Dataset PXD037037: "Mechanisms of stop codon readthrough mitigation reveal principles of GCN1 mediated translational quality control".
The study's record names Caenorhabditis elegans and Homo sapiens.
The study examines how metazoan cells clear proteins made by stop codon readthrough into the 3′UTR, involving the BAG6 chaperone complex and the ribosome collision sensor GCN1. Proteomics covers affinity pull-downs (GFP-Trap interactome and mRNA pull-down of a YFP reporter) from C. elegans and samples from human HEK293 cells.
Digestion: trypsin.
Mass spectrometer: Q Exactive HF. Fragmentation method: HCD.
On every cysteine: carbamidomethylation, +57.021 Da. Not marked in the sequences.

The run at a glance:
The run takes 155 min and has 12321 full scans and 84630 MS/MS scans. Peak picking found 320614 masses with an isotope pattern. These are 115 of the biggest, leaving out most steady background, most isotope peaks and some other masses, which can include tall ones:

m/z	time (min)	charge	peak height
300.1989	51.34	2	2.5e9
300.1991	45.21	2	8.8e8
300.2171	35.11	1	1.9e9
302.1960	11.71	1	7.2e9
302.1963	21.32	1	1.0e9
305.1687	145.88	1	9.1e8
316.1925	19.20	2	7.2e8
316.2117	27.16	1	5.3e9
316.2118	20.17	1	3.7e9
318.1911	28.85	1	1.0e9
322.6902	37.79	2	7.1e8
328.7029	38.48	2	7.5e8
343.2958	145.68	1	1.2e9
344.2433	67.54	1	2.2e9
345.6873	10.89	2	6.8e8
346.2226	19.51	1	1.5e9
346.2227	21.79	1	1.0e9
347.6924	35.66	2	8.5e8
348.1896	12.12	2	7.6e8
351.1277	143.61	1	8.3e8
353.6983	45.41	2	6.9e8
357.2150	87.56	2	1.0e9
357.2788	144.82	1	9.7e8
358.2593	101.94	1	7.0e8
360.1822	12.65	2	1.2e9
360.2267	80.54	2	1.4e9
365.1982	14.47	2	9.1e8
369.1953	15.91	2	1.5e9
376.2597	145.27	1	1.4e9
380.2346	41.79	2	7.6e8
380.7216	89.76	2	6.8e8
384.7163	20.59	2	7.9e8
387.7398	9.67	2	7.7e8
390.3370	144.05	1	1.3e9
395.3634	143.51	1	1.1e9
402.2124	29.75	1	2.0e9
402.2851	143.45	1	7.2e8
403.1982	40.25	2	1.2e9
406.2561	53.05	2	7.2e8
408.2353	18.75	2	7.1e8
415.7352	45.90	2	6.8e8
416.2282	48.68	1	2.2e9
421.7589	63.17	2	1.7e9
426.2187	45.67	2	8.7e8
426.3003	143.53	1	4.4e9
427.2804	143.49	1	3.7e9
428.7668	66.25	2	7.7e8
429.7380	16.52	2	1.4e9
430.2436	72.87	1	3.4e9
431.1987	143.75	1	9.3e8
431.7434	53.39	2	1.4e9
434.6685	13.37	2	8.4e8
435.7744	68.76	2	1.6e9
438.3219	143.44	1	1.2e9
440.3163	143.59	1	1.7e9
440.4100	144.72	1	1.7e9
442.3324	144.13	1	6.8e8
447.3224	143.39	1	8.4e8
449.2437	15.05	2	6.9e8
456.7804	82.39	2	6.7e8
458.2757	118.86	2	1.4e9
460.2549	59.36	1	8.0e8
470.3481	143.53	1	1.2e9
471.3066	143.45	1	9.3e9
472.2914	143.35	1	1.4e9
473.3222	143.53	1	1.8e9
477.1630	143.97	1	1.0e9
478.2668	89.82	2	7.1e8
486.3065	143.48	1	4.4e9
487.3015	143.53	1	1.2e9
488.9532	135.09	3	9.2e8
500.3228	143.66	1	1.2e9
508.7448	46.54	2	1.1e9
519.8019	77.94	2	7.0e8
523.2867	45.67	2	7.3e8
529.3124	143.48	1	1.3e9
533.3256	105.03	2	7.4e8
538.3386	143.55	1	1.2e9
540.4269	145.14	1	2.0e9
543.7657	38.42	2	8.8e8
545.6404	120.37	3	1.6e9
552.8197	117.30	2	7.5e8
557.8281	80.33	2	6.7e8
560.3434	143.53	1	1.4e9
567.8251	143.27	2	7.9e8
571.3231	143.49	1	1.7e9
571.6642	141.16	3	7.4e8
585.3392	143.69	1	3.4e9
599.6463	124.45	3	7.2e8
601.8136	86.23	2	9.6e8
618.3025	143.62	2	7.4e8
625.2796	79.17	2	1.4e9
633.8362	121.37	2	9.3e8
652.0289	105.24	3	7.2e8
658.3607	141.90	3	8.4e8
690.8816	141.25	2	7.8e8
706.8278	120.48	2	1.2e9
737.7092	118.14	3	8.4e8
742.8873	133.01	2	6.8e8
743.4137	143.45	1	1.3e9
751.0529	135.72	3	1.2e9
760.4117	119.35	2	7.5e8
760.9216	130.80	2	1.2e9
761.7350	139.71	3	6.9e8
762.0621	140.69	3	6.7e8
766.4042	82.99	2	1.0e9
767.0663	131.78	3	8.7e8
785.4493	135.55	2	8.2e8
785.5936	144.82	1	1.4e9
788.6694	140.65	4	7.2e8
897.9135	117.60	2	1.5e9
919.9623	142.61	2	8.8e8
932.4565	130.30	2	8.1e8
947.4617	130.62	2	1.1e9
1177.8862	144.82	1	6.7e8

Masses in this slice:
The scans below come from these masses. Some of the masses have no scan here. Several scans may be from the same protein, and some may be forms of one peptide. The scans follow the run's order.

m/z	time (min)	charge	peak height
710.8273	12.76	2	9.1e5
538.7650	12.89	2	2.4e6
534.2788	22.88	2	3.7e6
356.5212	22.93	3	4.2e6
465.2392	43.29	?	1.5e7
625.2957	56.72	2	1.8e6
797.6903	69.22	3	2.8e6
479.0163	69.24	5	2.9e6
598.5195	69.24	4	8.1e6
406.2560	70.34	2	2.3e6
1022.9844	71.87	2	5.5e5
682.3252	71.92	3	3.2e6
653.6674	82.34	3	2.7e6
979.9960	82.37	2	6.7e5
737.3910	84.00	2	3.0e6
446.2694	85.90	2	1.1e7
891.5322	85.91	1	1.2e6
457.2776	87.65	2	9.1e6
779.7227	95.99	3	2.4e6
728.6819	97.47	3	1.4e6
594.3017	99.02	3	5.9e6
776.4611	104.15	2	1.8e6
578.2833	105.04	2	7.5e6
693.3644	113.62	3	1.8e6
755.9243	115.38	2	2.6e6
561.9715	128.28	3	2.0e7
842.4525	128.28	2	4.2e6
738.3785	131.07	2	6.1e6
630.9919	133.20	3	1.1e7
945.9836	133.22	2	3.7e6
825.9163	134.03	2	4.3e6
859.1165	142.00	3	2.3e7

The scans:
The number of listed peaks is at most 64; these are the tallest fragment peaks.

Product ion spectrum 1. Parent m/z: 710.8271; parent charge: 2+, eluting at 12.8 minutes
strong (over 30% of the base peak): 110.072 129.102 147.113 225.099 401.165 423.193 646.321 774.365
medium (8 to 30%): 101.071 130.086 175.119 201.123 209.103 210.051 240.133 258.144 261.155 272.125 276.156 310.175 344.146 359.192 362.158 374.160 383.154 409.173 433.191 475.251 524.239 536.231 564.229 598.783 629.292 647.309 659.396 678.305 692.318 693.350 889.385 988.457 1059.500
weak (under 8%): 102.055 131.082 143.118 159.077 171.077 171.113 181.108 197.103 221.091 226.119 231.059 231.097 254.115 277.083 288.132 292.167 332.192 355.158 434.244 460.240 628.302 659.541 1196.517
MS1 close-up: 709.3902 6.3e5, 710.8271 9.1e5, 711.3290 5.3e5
Assignments: 101.071 (immonium Q); 102.055 (immonium E); 110.072 (immonium H); 129.102 (y1-H2O+); 130.086 (y1-NH3+); 147.113 (y1+); 197.103 (a2+); 225.099 (b2+); 258.144 (y2-H2O+); 276.156 (y2+); 344.146 (b3-H2O+); 362.158 (b3+); 433.191 (b4+); 475.251 (y4+); 598.783 (y11++); 774.365 (y7+); 889.385 (y8+); 988.457 (y9+); 1059.500 (y10+)
Possible identities:
  SHHAVDPSDAQEK (prob. 0.99)

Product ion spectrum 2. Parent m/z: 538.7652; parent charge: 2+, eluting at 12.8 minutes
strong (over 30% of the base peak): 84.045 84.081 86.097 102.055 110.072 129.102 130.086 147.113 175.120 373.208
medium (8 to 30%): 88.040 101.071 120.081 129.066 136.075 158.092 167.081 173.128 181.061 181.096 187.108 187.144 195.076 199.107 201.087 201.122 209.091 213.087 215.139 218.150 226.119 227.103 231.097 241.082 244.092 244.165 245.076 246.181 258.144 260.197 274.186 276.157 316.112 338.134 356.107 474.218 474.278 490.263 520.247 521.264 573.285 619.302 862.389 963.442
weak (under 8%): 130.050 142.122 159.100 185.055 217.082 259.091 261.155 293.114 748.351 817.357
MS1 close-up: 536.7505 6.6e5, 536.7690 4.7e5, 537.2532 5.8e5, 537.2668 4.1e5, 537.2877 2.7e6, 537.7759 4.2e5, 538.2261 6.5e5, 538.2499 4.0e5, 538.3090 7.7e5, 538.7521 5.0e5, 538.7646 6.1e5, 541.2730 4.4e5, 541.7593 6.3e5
Assignments: 84.045 (immonium E-H2O); 84.081 (immonium K-NH3); 86.097 (immonium L/I); 102.055 (immonium E); 129.102 (y1-H2O+); 130.086 (y1-NH3+); 147.113 (y1+); 187.144 (a2+); 215.139 (b2+); 261.155 (y2+); 490.263 (y5+); 619.302 (y6+); 748.351 (y7+); 862.389 (y8+); 963.442 (y9+)
Possible identities:
  ITNEEASANK (prob. 0.99)

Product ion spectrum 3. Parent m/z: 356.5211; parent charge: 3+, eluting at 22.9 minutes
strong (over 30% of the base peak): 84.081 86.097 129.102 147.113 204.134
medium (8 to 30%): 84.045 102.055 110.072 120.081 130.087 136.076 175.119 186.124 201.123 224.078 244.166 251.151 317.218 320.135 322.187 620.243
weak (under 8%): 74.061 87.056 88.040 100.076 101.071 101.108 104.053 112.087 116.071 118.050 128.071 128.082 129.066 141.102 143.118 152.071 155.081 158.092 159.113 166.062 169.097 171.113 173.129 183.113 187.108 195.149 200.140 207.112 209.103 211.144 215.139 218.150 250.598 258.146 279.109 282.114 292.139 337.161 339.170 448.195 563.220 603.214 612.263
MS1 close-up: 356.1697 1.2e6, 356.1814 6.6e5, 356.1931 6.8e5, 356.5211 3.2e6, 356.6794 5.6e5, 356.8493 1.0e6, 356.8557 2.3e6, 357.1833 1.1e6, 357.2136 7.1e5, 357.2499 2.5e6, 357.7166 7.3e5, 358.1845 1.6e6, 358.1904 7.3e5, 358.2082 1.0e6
Assignments: 74.061 (y1++); 84.045 (immonium E-H2O); 84.081 (immonium K-NH3); 86.097 (immonium L/I); 88.040 (immonium D); 101.071 (immonium Q); 101.108 (immonium K); 102.055 (a1+); 110.072 (immonium H); 129.102 (y1-H2O+); 130.087 (y1-NH3+); 143.118 (int. GL-CO); 147.113 (y1+); 159.113 (y3++); 171.113 (int. GL); 186.124 (y2-H2O+); 187.108 (y2-NH3+); 204.134 (y2+); 209.103 (int. AH); 244.166 (y5++); 282.114 (b5-H2O++); 317.218 (y3+); 320.135 (b3-H2O+); 337.161 (int. AHQ); 448.195 (b4-H2O+); 563.220 (b5-H2O+); 620.243 (b6-H2O+)
Possible identities:
  EAHQDGLIGK (prob. 0.90)

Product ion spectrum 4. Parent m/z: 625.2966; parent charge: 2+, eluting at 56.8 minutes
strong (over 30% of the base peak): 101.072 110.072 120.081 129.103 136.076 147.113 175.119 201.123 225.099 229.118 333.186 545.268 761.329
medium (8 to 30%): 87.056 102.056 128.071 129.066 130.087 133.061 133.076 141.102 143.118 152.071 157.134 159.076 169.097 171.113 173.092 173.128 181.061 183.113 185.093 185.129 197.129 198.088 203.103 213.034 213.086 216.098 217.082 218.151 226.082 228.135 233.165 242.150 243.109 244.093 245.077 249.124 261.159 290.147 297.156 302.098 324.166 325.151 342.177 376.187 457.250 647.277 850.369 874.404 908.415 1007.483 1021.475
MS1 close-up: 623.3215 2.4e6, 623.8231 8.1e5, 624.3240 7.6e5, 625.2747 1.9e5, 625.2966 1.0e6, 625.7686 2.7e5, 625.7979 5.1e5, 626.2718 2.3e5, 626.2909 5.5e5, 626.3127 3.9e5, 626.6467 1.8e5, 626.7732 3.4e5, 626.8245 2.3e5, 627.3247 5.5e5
Assignments: 87.056 (immonium N); 101.072 (a1+); 120.081 (immonium F); 175.119 (y1+); 225.099 (b2-H2O+); 226.082 (b2-NH3+); 243.109 (b2+); 324.166 (b3-H2O+); 325.151 (b3-NH3+); 333.186 (y3+); 342.177 (b3+); 545.268 (y5+); 908.415 (y8+); 1007.483 (y9+)
Possible identities:
  QNVFTDPDTGR (prob. 0.99)

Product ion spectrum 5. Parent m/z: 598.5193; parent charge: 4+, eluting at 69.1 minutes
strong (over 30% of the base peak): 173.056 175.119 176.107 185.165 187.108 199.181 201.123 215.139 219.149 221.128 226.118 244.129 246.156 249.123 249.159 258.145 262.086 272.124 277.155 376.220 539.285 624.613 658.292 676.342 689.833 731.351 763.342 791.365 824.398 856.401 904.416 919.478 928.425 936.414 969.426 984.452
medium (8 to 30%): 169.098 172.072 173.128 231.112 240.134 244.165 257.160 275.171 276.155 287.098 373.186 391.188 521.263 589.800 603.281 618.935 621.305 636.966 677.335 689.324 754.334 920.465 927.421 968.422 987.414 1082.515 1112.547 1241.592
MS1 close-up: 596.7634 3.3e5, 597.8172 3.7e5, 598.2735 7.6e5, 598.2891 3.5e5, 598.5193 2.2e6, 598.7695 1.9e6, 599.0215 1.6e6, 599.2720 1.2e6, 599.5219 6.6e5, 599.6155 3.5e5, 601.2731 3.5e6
Assignments: 173.056 (b2+); 226.118 (y5+++); 244.129 (a3+); 257.160 (y2-H2O+); 258.145 (y2-NH3+); 272.124 (b3+); 275.171 (y2+); 376.220 (y3+); 521.263 (y8++); 539.285 (y4+); 621.305 (y10++); 624.613 (y15+++); 658.292 (y16+++); 676.342 (y5+); 689.833 (y11++); 731.351 (y12-CH4SO++); 754.334 (y12-H2O++); 763.342 (y12++); 791.365 (y6+); 824.398 (y14-CH4SO++); 856.401 (y14++); 904.416 (y15-CH4SO++); 927.421 (y15-H2O++); 928.425 (y7+); 936.414 (y15++); 1112.547 (y9+); 1241.592 (y10+)
Possible identities:
  GDVFTCSVM[+15.9949]HEALHN[+0.9840]HYTQK (prob. 0.95)

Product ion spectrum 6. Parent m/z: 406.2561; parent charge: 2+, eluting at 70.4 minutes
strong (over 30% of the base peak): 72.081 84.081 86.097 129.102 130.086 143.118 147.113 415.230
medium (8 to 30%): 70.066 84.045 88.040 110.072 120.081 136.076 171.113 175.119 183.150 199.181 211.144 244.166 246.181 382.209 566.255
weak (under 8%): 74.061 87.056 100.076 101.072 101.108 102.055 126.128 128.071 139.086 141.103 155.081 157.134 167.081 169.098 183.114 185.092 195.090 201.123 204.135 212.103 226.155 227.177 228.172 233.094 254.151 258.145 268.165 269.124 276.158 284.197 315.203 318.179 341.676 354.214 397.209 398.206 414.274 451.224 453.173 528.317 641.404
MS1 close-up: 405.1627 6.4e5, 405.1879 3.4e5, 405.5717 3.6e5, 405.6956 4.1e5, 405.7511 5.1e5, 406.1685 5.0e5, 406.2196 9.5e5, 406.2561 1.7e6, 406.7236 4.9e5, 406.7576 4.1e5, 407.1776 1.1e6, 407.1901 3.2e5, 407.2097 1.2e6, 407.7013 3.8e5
Assignments: 70.066 (immonium P); 84.081 (immonium K-NH3); 86.097 (immonium L/I); 87.056 (immonium N); 101.108 (immonium K); 129.102 (y1-H2O+); 130.086 (y1-NH3+); 143.118 (a2+); 147.113 (y1+); 171.113 (b2+); 183.150 (int. LP-CO); 199.181 (int. LL-CO); 204.135 (y2+); 211.144 (int. LP); 212.103 (int. PN); 227.177 (int. LL); 269.124 (int. PNG); 284.197 (b3+); 318.179 (y3+); 382.209 (int. LPNG); 398.206 (y4-NH3+); 415.230 (y4+); 528.317 (y5+); 641.404 (y6+)
Possible identities:
  GLLLPNGK (prob. 0.90)

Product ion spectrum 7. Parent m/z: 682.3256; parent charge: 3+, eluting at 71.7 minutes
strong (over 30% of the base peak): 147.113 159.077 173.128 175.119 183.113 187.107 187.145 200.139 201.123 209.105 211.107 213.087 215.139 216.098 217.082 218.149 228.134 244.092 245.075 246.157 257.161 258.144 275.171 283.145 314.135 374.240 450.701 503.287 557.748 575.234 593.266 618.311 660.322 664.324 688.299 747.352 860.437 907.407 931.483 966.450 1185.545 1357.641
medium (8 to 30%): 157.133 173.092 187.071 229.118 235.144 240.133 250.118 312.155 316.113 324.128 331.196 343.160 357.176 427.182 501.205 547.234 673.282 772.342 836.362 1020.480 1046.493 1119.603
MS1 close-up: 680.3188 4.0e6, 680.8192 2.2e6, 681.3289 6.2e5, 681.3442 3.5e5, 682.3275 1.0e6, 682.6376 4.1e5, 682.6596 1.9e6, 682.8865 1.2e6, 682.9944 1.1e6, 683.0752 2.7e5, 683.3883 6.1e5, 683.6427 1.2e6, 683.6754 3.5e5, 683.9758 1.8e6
Assignments: 147.113 (y1+); 159.077 (int. EG-CO); 187.071 (int. EG); 200.139 (a2+); 201.123 (int. EV-CO); 211.107 (b2-NH3+); 213.087 (int. PD); 216.098 (int. NE-CO); 217.082 (int. ED-CO); 228.134 (b2+); 229.118 (int. EV); 244.092 (int. NE); 245.075 (int. ED); 257.161 (y2-H2O+); 258.144 (y2-NH3+); 275.171 (y2+); 312.155 (int. PDV); 324.128 (int. EGH); 357.176 (b3+); 374.240 (y3+); 427.182 (int. PDVD); 450.701 (b8++); 503.287 (y4+); 557.748 (b10++); 593.266 (b11++); 618.311 (y5+); 747.352 (y6+); 836.362 (b15++); 860.437 (y7+); 931.483 (y8+); 966.450 (y17++); 1046.493 (y9+); 1185.545 (b11+); 1357.641 (y12+)
Possible identities:
  INEGHHPDVDAIEDEVQK (prob. 0.99)

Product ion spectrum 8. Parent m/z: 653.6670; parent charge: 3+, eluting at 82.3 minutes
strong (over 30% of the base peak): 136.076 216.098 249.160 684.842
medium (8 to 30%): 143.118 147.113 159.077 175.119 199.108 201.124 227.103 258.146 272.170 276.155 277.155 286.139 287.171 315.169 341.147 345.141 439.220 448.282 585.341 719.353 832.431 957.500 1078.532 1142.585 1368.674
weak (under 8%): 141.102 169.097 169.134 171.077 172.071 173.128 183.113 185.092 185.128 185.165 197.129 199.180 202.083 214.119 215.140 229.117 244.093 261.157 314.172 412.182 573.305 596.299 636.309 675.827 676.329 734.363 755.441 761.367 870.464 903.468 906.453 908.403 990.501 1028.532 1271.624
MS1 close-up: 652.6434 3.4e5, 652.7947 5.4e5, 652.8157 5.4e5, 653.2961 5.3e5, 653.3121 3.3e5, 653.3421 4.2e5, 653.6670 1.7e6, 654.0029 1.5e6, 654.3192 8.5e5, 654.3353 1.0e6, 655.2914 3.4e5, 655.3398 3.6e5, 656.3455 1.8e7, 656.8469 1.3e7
Assignments: 136.076 (immonium Y); 147.113 (y1+); 159.077 (int. TG); 169.134 (int. VP-CO); 173.128 (int. TV-CO); 183.113 (int. TV-H2O); 197.129 (int. VP); 199.108 (int. PE-CO); 201.124 (int. TV); 214.119 (int. GGV); 215.140 (int. LT); 216.098 (int. TGG); 227.103 (int. PE); 244.093 (int. EN); 249.160 (a2+); 277.155 (b2+); 286.139 (int. DAV); 315.169 (int. TGGV); 341.147 (int. PEN); 345.141 (int. ASDA); 412.182 (int. PENA); 448.282 (y4+); 573.305 (b6-H2O+); 585.341 (y5+); 636.309 (y12++); 675.827 (y13-H2O++); 676.329 (y13-NH3++); 684.842 (y13++); 734.363 (y14++); 755.441 (y7+); 870.464 (y8+); 957.500 (y9+); 1028.532 (y10+); 1142.585 (y11+); 1271.624 (y12+); 1368.674 (y13+)
Possible identities:
  YLTGGVPENASDAVHTTVK (prob. 0.99)

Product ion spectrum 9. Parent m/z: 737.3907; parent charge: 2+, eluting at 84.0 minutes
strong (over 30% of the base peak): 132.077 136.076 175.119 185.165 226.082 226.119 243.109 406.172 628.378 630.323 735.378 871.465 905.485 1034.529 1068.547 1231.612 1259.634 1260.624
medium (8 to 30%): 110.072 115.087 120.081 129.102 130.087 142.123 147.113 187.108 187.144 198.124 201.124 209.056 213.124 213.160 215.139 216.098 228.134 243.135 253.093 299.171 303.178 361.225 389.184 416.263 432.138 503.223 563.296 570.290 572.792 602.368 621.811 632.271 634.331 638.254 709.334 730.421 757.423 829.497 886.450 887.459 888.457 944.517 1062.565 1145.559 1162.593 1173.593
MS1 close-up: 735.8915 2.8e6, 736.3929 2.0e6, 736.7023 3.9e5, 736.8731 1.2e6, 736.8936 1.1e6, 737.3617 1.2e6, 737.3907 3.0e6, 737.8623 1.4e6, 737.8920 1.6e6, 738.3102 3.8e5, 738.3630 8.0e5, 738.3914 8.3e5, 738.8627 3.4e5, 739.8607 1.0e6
Assignments: 136.076 (immonium Y); 175.119 (y1+); 187.144 (a2+); 215.139 (b2+); 389.184 (int. PQY); 406.172 (int. QYN); 503.223 (int. PQYN); 572.792 (y10-H2O++); 621.811 (y11-NH3++); 628.378 (y6+); 630.323 (y11++); 632.271 (int. PQYNE); 757.423 (y7+); 871.465 (y8+); 1034.529 (y9+); 1145.559 (y10-NH3+); 1162.593 (y10+); 1259.634 (y11+)
Possible identities:
  LTPQYNEPGLSVR (prob. 0.99)

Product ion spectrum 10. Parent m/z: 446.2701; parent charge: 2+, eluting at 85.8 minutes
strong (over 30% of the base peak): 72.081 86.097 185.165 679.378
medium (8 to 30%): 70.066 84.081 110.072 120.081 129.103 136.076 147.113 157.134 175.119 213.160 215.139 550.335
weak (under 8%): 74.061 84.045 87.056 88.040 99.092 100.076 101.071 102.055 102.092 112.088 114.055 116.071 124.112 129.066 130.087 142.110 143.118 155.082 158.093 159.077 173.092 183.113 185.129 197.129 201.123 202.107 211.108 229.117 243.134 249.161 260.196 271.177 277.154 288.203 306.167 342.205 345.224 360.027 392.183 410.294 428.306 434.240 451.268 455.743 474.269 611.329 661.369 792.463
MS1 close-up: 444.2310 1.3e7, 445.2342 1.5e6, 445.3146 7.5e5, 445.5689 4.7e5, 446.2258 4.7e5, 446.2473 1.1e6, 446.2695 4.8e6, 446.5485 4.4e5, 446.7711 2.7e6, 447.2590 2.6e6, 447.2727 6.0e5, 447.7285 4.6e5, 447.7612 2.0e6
Assignments: 72.081 (immonium V); 84.045 (immonium E-H2O); 86.097 (immonium L/I); 102.055 (immonium E); 112.088 (immonium R-NH3); 136.076 (immonium Y); 158.093 (y1-NH3+); 175.119 (y1+); 185.165 (a2+); 201.123 (int. EV-CO); 211.108 (int. EV-H2O); 213.160 (b2+); 215.139 (int. IE-CO); 229.117 (int. EV); 243.134 (int. IE); 249.161 (int. YL-CO); 271.177 (y2-NH3+); 277.154 (int. YL); 288.203 (y2+); 342.205 (b3+); 392.183 (int. EVY); 434.240 (y3-NH3+); 451.268 (y3+); 550.335 (y4+); 661.369 (y5-H2O+); 679.378 (y5+); 792.463 (y6+)
Possible identities:
  VIEVYLR (prob. 0.99)

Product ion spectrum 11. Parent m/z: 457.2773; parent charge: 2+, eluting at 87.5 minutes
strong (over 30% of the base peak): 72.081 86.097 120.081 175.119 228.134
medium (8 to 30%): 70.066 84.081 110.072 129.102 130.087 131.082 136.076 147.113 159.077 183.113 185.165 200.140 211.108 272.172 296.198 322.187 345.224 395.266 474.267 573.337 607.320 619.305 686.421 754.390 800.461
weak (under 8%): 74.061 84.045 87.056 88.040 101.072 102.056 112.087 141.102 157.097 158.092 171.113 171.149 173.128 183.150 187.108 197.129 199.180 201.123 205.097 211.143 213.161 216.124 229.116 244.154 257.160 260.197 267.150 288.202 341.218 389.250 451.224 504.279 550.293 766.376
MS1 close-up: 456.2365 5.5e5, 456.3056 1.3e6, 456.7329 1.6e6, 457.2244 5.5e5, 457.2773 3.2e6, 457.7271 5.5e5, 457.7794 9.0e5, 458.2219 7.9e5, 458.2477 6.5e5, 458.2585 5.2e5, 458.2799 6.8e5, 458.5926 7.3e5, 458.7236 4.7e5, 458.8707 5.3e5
Assignments: 72.081 (immonium V); 84.045 (immonium E-H2O); 86.097 (immonium L/I); 87.056 (immonium N); 102.056 (immonium E); 112.087 (immonium R-NH3); 158.092 (y1-NH3+); 171.113 (int. AV); 175.119 (y1+); 185.165 (int. LV-CO); 200.140 (a2+); 201.123 (int. VE-CO); 211.108 (b2-NH3+); 213.161 (int. LV); 228.134 (b2+); 229.116 (int. VE); 257.160 (y2-NH3+); 341.218 (b3+); 345.224 (y3+); 474.267 (y4+); 573.337 (y5+); 686.421 (y6+); 800.461 (y7+)
Possible identities:
  LNLVEAVR (prob. 0.95)

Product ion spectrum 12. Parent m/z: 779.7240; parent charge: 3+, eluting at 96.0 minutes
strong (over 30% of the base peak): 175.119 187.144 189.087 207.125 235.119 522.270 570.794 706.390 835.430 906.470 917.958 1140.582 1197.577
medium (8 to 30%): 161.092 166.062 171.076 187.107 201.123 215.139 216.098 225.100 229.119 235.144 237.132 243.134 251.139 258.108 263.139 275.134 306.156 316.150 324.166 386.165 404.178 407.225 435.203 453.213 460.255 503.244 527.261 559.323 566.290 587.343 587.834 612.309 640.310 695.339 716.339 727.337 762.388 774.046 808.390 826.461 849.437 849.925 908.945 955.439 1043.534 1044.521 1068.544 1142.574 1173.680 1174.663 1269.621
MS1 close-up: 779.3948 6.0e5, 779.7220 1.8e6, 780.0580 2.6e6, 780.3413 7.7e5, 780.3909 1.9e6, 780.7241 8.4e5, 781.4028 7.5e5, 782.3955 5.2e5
Assignments: 161.092 (a2+); 171.076 (b2-H2O+); 175.119 (y1+); 187.107 (int. SV); 189.087 (b2+); 201.123 (int. VE-CO); 207.125 (int. PH-CO); 215.139 (int. EL-CO); 216.098 (int. SQ); 225.100 (int. HS); 229.119 (int. VE); 235.119 (int. PH); 243.134 (int. EL); 258.108 (b3-H2O+); 306.156 (int. PHA); 316.150 (int. SVE); 324.166 (int. VHS); 386.165 (b4-H2O+); 404.178 (b4+); 435.203 (int. EPHA); 453.213 (int. HSVE); 460.255 (y4+); 503.244 (b5+); 522.270 (y9++); 559.323 (y5+); 570.794 (y10++); 612.309 (a6+); 640.310 (b6+); 706.390 (y6+); 716.339 (b13++); 727.337 (b7+); 774.046 (precursor-NH3+++); 808.390 (b8-H2O+); 835.430 (y7+); 849.437 (y15++); 906.470 (y8+); 908.945 (y16-H2O++); 917.958 (y16++); 955.439 (b9+); 1043.534 (y9+); 1068.544 (b10+); 1140.582 (y10+); 1197.577 (b11+); 1269.621 (y11+)
Possible identities:
  STSQVHSVELEPHAEFVGIDR (prob. 0.99)

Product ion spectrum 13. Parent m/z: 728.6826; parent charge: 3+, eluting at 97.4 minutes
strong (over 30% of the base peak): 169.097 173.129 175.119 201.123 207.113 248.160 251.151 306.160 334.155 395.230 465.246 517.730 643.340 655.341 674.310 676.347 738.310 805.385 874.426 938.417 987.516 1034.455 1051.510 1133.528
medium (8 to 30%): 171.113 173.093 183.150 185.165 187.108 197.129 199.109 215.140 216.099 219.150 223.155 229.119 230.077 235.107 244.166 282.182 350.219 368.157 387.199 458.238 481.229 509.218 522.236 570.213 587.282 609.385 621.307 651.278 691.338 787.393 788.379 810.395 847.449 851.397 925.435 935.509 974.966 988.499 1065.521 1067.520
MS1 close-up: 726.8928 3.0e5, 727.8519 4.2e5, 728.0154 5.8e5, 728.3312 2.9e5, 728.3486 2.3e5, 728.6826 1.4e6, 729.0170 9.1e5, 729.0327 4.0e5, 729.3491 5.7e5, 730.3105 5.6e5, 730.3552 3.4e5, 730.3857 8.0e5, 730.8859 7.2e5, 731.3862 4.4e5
Assignments: 175.119 (y1+); 223.155 (a2+); 251.151 (b2+); 350.219 (b3+); 387.199 (y3-CH4SO+); 458.238 (y4-CH4SO+); 465.246 (b4+); 509.218 (b9-NH3++); 517.730 (b9++); 522.236 (y4+); 570.213 (int. PNEND); 587.282 (y5-CH4SO+); 651.278 (y5+); 674.310 (y6-CH4SO+); 676.347 (b6+); 738.310 (y6+); 787.393 (y7-CH4SO+); 805.385 (b7+); 851.397 (y7+); 874.426 (y8-CH4SO+); 987.516 (y9-CH4SO+); 1034.455 (b9+); 1051.510 (y9+); 1133.528 (b10+)
Possible identities:
  HIVDPNENDVISISEAM[+15.9949]ER (prob. 0.99)

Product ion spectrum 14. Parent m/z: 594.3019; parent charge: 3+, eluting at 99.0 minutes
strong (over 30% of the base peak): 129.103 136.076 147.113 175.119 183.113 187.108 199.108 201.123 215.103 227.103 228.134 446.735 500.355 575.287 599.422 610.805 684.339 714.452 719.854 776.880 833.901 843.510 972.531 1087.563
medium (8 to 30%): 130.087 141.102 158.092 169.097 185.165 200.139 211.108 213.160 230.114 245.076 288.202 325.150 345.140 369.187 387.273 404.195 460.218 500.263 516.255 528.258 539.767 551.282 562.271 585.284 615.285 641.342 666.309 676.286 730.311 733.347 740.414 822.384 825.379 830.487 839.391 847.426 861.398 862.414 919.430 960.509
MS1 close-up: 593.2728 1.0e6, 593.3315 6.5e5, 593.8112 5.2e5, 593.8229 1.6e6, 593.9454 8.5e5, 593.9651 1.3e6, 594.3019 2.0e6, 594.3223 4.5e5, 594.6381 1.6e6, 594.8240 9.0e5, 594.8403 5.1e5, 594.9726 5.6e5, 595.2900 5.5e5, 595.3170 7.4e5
Assignments: 158.092 (y1-NH3+); 175.119 (y1+); 200.139 (a2+); 211.108 (b2-NH3+); 228.134 (b2+); 325.150 (b3-NH3+); 404.195 (int. NAFA); 446.735 (y7++); 539.767 (y9++); 575.287 (y10++); 610.805 (y11++); 684.339 (y12++); 719.854 (y13++); 776.880 (y14++); 833.901 (y15++)
Possible identities:
  LNNAFAAADREFGVER at M+1 (prob. 0.99)

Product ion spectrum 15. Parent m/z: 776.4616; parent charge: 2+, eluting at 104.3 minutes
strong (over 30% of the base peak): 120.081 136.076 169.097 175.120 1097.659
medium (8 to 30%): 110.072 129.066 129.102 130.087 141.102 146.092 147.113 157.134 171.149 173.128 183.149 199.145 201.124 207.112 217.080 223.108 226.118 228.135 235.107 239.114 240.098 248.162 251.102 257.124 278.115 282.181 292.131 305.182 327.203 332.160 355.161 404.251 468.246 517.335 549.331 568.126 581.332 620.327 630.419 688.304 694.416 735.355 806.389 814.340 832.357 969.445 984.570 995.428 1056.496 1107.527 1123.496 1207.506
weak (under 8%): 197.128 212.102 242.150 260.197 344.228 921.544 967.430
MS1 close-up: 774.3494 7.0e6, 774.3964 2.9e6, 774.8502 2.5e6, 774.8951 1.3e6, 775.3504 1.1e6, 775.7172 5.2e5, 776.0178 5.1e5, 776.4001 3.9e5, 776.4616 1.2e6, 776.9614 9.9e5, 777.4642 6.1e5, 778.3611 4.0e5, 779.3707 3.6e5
Assignments: nothing assigned
Possible identities: no reliable match

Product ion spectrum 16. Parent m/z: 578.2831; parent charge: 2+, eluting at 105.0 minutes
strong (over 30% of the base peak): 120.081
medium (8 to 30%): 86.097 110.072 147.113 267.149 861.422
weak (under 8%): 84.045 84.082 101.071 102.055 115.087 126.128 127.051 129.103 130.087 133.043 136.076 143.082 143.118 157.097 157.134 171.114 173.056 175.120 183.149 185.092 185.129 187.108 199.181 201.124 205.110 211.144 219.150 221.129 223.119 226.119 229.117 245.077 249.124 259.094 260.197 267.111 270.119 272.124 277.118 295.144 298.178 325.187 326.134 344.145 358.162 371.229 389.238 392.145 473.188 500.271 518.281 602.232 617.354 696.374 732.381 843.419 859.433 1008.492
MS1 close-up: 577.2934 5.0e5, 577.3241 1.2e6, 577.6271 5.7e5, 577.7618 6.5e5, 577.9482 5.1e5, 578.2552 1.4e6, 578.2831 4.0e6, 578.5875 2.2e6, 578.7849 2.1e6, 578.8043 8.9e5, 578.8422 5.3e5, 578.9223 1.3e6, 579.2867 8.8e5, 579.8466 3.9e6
Assignments: 84.045 (immonium E-H2O); 84.082 (immonium K-NH3); 86.097 (immonium L/I); 102.055 (immonium E); 120.081 (immonium F); 129.103 (y1-H2O+); 130.087 (y1-NH3+); 147.113 (y1+); 201.124 (int. VE-CO); 229.117 (int. VE); 245.077 (int. ED); 249.124 (int. FE-CO); 259.094 (int. EE); 260.197 (y2+); 267.149 (a2+); 277.118 (int. FE); 295.144 (b2+); 326.134 (int. EDV-H2O); 344.145 (int. EDV); 358.162 (int. VEE); 371.229 (y3-H2O+); 389.238 (y3+); 392.145 (int. FED); 473.188 (int. EDVE); 500.271 (y4-H2O+); 518.281 (y4+); 617.354 (y5+); 732.381 (y6+); 843.419 (y7-H2O+); 861.422 (y7+); 1008.492 (y8+)
Possible identities:
  FFEDVEELK (prob. 0.99)

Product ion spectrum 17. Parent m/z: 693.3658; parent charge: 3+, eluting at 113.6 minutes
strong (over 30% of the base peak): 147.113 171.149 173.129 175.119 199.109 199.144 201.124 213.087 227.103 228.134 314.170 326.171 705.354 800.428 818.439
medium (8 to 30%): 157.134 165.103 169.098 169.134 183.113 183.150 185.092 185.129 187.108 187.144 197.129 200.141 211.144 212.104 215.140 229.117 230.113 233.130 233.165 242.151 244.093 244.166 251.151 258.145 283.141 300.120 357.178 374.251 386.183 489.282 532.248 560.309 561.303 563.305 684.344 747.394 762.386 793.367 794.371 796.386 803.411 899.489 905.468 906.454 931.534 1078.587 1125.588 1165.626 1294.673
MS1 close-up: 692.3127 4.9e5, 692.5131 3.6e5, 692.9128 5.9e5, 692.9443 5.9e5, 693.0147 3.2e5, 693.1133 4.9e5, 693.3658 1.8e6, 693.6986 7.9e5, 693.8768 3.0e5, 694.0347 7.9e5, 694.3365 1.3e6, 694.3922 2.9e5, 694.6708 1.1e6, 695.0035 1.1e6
Assignments: 147.113 (y1+); 171.149 (a2+); 199.144 (b2+); 200.141 (y2-H2O+); 201.124 (y2-NH3+); 314.170 (b3+); 357.178 (int. DLQ); 374.251 (y3+); 489.282 (y4+); 705.354 (y6+); 762.386 (y13++); 800.428 (y7-H2O+); 818.439 (y7+); 931.534 (y8+); 1078.587 (y9+); 1165.626 (y10+); 1294.673 (y11+)
Possible identities:
  VVDLQTQESFLITDDRAK (prob. 0.99)

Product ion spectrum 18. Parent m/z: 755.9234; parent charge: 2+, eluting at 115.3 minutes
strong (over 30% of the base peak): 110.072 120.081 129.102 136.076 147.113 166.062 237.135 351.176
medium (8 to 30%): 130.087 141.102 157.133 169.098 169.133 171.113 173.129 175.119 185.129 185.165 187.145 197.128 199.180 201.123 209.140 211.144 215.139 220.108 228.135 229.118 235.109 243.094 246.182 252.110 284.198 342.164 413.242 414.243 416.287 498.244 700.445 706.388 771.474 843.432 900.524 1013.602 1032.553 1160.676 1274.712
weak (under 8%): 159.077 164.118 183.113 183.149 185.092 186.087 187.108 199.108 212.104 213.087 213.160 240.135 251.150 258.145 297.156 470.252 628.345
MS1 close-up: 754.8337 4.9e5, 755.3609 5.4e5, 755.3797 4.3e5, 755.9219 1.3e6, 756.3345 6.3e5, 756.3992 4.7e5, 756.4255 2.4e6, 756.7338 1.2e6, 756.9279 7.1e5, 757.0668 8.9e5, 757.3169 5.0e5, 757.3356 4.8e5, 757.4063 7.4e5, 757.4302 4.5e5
Assignments: 110.072 (immonium H); 120.081 (immonium F); 129.102 (y1-H2O+); 130.087 (y1-NH3+); 147.113 (y1+); 171.113 (int. LG); 185.165 (int. LV-CO); 209.140 (a2+); 213.160 (int. LV); 228.135 (int. NL); 237.135 (b2+); 246.182 (y2+); 252.110 (int. HN); 284.198 (int. LGL); 351.176 (b3+); 416.287 (y4+); 470.252 (a4+); 498.244 (b4+); 706.388 (y13++); 771.474 (y8+); 900.524 (y9+); 1013.602 (y10+); 1160.676 (y11+); 1274.712 (y12+)
Possible identities:
  VHNFLEAGNLGLVK (prob. 0.99)

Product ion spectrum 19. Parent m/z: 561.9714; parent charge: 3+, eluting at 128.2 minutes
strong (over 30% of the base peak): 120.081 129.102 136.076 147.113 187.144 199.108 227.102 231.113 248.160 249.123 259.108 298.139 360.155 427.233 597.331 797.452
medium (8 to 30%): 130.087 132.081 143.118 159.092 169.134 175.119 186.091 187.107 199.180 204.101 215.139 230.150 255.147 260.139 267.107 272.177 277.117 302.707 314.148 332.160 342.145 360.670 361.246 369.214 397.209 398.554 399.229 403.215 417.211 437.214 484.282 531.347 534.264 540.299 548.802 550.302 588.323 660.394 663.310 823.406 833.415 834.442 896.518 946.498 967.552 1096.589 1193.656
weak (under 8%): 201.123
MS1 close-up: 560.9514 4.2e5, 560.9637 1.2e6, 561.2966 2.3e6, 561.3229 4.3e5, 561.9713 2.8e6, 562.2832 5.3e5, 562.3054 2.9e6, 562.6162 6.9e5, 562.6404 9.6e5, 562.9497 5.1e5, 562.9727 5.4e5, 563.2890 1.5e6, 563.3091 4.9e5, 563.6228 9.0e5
Assignments: 120.081 (immonium F); 129.102 (y1-H2O+); 130.087 (y1-NH3+); 147.113 (y1+); 187.144 (int. TI-CO); 199.108 (int. PE-CO); 215.139 (int. TI); 227.102 (int. PE); 230.150 (y2-H2O+); 248.160 (y2+); 249.123 (a2+); 259.108 (b2-H2O+); 267.107 (int. HE); 277.117 (b2+); 298.139 (int. PEA); 360.155 (b3-H2O+); 361.246 (y3+); 397.209 (int. PEAV); 399.229 (y7++); 437.214 (int. EAVH); 484.282 (y9++); 531.347 (y5+); 534.264 (int. PEAVH); 540.299 (y10-NH3++); 548.802 (y10++); 588.323 (y11-H2O++); 597.331 (y11++); 660.394 (y6+); 663.310 (int. PEAVHE); 797.452 (y7+); 896.518 (y8+); 967.552 (y9+); 1096.589 (y10+); 1193.656 (y11+)
Possible identities:
  EFTIPEAVHEGLLTK (prob. 0.99)

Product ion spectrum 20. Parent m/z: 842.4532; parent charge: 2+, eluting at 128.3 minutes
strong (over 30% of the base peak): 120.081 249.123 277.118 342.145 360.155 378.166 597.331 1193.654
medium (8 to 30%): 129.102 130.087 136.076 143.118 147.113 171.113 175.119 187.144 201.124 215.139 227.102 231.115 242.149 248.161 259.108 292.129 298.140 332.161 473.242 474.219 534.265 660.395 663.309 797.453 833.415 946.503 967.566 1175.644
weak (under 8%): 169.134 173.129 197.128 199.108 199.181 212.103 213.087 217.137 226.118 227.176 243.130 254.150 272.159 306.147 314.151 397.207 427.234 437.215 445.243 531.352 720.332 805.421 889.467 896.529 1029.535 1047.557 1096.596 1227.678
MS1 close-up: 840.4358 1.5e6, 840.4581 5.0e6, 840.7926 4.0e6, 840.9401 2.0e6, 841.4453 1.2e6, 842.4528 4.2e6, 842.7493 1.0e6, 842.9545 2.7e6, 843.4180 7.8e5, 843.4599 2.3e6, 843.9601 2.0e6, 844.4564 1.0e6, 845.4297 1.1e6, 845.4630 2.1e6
Same neutral mass as scan 19, in a different charge state and at about the same time. Shared peaks include that scan's y5+, y6+, y7+, y8+, y9+, y10+, y11+ and y11++.
Assignments: 120.081 (immonium F); 129.102 (y1-H2O+); 130.087 (y1-NH3+); 143.118 (int. AV-CO); 147.113 (y1+); 171.113 (int. AV); 187.144 (int. TI-CO); 197.128 (int. TI-H2O); 199.108 (int. PE-CO); 199.181 (int. LL-CO); 215.139 (int. TI); 227.102 (int. PE); 227.176 (int. LL); 248.161 (y2+); 249.123 (a2+); 259.108 (b2-H2O+); 277.118 (b2+); 298.140 (int. PEA); 360.155 (b3-H2O+); 378.166 (b3+); 397.207 (int. PEAV); 437.215 (int. EAVH); 473.242 (b4-H2O+); 531.352 (y5+); 534.265 (int. PEAVH); 597.331 (y11++); 660.395 (y6+); 663.309 (int. PEAVHE); 797.453 (y7+); 896.529 (y8+); 967.566 (y9+); 1096.596 (y10+); 1175.644 (y11-H2O+); 1193.654 (y11+)
Possible identities:
  EFTIPEAVHEGLLTK (prob. 0.99)

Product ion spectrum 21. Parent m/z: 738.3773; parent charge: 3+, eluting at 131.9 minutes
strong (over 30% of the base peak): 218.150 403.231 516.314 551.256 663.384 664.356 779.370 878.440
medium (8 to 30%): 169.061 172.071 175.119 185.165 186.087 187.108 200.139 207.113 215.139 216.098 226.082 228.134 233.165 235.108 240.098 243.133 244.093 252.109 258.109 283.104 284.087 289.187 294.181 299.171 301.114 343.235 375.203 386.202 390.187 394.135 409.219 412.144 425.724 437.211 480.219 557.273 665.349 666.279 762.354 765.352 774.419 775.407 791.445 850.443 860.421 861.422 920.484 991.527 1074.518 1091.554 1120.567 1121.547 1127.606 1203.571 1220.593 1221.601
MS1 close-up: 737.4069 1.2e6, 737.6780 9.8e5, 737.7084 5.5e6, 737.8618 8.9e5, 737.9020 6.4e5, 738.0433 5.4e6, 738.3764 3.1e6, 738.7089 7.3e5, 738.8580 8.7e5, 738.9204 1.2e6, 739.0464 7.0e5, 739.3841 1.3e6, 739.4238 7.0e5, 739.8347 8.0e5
Assignments: 169.061 (b2-H2O+); 175.119 (y1+); 409.219 (a4+); 437.211 (b4+); 920.484 (b8+); 1074.518 (y10-NH3+); 1091.554 (y10+)
Possible identities:
  DALHQNKIDSNGKFVEGANR (prob. 0.45)
Probable co-eluting peptide: LGEHNIDVLEGNEQFINAAK (3+, m/z 737.71): 218.150 (y2+); 289.187 (y3+); 403.231 (y4+); 516.314 (y5+); 551.256 (b5+); 663.384 (y6+); 779.370 (b7+); 791.445 (y7+); 878.440 (b8+); 991.527 (b9+); 1120.567 (b10+); 1220.593 (y11+)

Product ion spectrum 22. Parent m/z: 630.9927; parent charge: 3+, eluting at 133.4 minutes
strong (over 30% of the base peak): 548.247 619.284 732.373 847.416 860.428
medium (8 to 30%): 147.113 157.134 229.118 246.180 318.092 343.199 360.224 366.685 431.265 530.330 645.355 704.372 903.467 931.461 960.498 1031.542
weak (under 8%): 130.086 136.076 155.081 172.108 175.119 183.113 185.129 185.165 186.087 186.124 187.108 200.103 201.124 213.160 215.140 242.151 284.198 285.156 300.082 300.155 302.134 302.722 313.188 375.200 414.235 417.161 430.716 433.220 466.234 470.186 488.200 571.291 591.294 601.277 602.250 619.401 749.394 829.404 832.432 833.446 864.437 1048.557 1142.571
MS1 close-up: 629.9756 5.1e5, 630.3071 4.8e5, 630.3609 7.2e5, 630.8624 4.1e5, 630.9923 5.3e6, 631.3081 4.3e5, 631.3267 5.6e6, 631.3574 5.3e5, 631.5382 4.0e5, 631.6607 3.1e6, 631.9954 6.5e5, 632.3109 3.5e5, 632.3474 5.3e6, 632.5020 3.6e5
Assignments: 130.086 (y1-NH3+); 147.113 (y1+); 157.134 (int. AL-CO); 172.108 (int. QA-CO); 185.129 (int. AL); 186.087 (int. AN); 200.103 (int. QA); 201.124 (int. LD-CO); 229.118 (int. LD); 242.151 (int. LQ); 246.180 (y2+); 285.156 (int. VAN); 300.082 (int. DSD-H2O); 300.155 (int. DAL); 302.134 (int. SDV); 313.188 (int. ALQ); 318.092 (int. DSD); 343.199 (y3-NH3+); 360.224 (y3+); 366.685 (b6++); 414.235 (y4-NH3+); 417.161 (int. DSDV); 430.716 (b7++); 431.265 (y4+); 433.220 (b3+); 466.234 (b8++); 530.330 (y5+); 548.247 (b4+); 571.291 (b10-H2O++); 601.277 (b5-H2O+); 602.250 (b5-NH3+); 619.284 (b5+); 645.355 (y6+); 704.372 (a6+); 732.373 (b6+); 829.404 (y8-H2O+); 832.432 (a7+); 847.416 (y8+); 860.428 (b7+); 903.467 (a8+); 931.461 (b8+); 960.498 (y9+); 1031.542 (y10+); 1142.571 (y11-NH3+)
Possible identities:
  RFEDALQALDSDVANVK (prob. 0.99)

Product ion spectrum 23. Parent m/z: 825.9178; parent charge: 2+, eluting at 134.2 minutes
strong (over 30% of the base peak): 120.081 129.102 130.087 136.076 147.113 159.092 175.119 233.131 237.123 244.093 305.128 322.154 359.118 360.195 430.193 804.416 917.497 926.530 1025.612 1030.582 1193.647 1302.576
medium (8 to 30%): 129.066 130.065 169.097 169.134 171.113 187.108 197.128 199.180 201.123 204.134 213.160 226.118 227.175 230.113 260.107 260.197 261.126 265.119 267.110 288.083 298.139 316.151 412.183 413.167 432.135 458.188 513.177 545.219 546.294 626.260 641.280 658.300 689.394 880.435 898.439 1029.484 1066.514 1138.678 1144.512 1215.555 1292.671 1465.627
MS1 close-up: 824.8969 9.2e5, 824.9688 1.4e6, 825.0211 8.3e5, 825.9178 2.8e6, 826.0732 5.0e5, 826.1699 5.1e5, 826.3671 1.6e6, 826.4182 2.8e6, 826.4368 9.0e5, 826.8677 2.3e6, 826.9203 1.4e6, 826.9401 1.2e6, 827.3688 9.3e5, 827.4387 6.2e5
Assignments: 129.066 (b2+); 129.102 (y1-H2O+); 130.087 (y1-NH3+); 136.076 (immonium Y); 147.113 (y1+); 244.093 (b3+); 260.197 (y2+); 288.083 (int. GDD); 298.139 (int. SDL-H2O); 316.151 (int. SDL); 359.118 (b4+); 430.193 (a5+); 432.135 (int. DNSD); 458.188 (b5+); 689.394 (y6+); 804.416 (y7+); 917.497 (y8+); 1030.582 (y9+); 1193.647 (y10+)
Possible identities:
  AGDDVYLLDNSDLIK (prob. 0.99)
Probable co-eluting peptide: WYSADMTQAEFFR (2+, m/z 826.37): 175.119 (y1+); 898.439 (y7+); 1029.484 (y8+); 1144.512 (y9+); 1215.555 (y10+); 1302.576 (y11+)

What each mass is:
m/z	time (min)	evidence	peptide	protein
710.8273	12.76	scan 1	SHHAVDPSDAQEK	VAB-10A protein (G5EEC3)
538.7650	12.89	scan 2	ITNEEASANK	a variant or close relative of VAB-10A protein (G5EEC3)
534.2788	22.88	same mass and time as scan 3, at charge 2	EAHQDGLIGK	VAB-10A protein (G5EEC3)
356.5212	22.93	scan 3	EAHQDGLIGK	VAB-10A protein (G5EEC3)
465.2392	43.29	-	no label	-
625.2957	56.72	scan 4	QNVFTDPDTGR	VAB-10A protein (G5EEC3)
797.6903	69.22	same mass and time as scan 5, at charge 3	GDVFTCSVM[+15.9949]HEALHN[+0.9840]HYTQK	-
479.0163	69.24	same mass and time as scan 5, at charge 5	GDVFTCSVM[+15.9949]HEALHN[+0.9840]HYTQK	-
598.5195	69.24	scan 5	GDVFTCSVM[+15.9949]HEALHN[+0.9840]HYTQK	-
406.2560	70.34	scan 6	GLLLPNGK	VAB-10A protein (G5EEC3)
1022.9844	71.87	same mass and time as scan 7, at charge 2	INEGHHPDVDAIEDEVQK	VAB-10A protein (G5EEC3)
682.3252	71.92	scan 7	INEGHHPDVDAIEDEVQK	VAB-10A protein (G5EEC3)
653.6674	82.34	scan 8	YLTGGVPENASDAVHTTVK	VAB-10A protein (G5EEC3)
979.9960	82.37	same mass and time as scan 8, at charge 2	YLTGGVPENASDAVHTTVK	VAB-10A protein (G5EEC3)
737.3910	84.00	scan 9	LTPQYNEPGLSVR	VAB-10A protein (G5EEC3)
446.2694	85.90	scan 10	VIEVYLR	VAB-10A protein (G5EEC3)
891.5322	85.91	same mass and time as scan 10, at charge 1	VIEVYLR	VAB-10A protein (G5EEC3)
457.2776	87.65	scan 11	LNLVEAVR	VAB-10A protein (G5EEC3)
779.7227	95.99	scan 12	STSQVHSVELEPHAEFVGIDR	VAB-10A protein (G5EEC3)
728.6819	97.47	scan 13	HIVDPNENDVISISEAM[+15.9949]ER	VAB-10A protein (G5EEC3)
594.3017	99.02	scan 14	LNNAFAAADREFGVER at M+1	VAB-10A protein (G5EEC3)
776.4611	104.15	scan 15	no label	-
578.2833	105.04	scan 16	FFEDVEELK	VAB-10A protein (G5EEC3)
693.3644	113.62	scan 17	VVDLQTQESFLITDDRAK	VAB-10A protein (G5EEC3)
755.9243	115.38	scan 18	VHNFLEAGNLGLVK	VAB-10A protein (G5EEC3)
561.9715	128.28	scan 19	EFTIPEAVHEGLLTK	VAB-10A protein (G5EEC3)
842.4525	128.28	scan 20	EFTIPEAVHEGLLTK	VAB-10A protein (G5EEC3)
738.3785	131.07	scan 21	DALHQNKIDSNGKFVEGANR (only a guess)	VAB-10A protein (G5EEC3), if the peptide is right
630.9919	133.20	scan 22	RFEDALQALDSDVANVK	VAB-10A protein (G5EEC3)
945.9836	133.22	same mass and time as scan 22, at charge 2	RFEDALQALDSDVANVK	VAB-10A protein (G5EEC3)
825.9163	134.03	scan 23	AGDDVYLLDNSDLIK	VAB-10A protein (G5EEC3)
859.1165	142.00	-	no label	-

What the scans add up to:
- Scans 1, 2, 3, 4, 6, 7, 8, 9, 10, 11, 12, 13, 14, 16, 17, 18, 19, 20, 22 and 23: 19 peptides of VAB-10A protein (G5EEC3) or of its close relatives. Scan 21 may belong here too.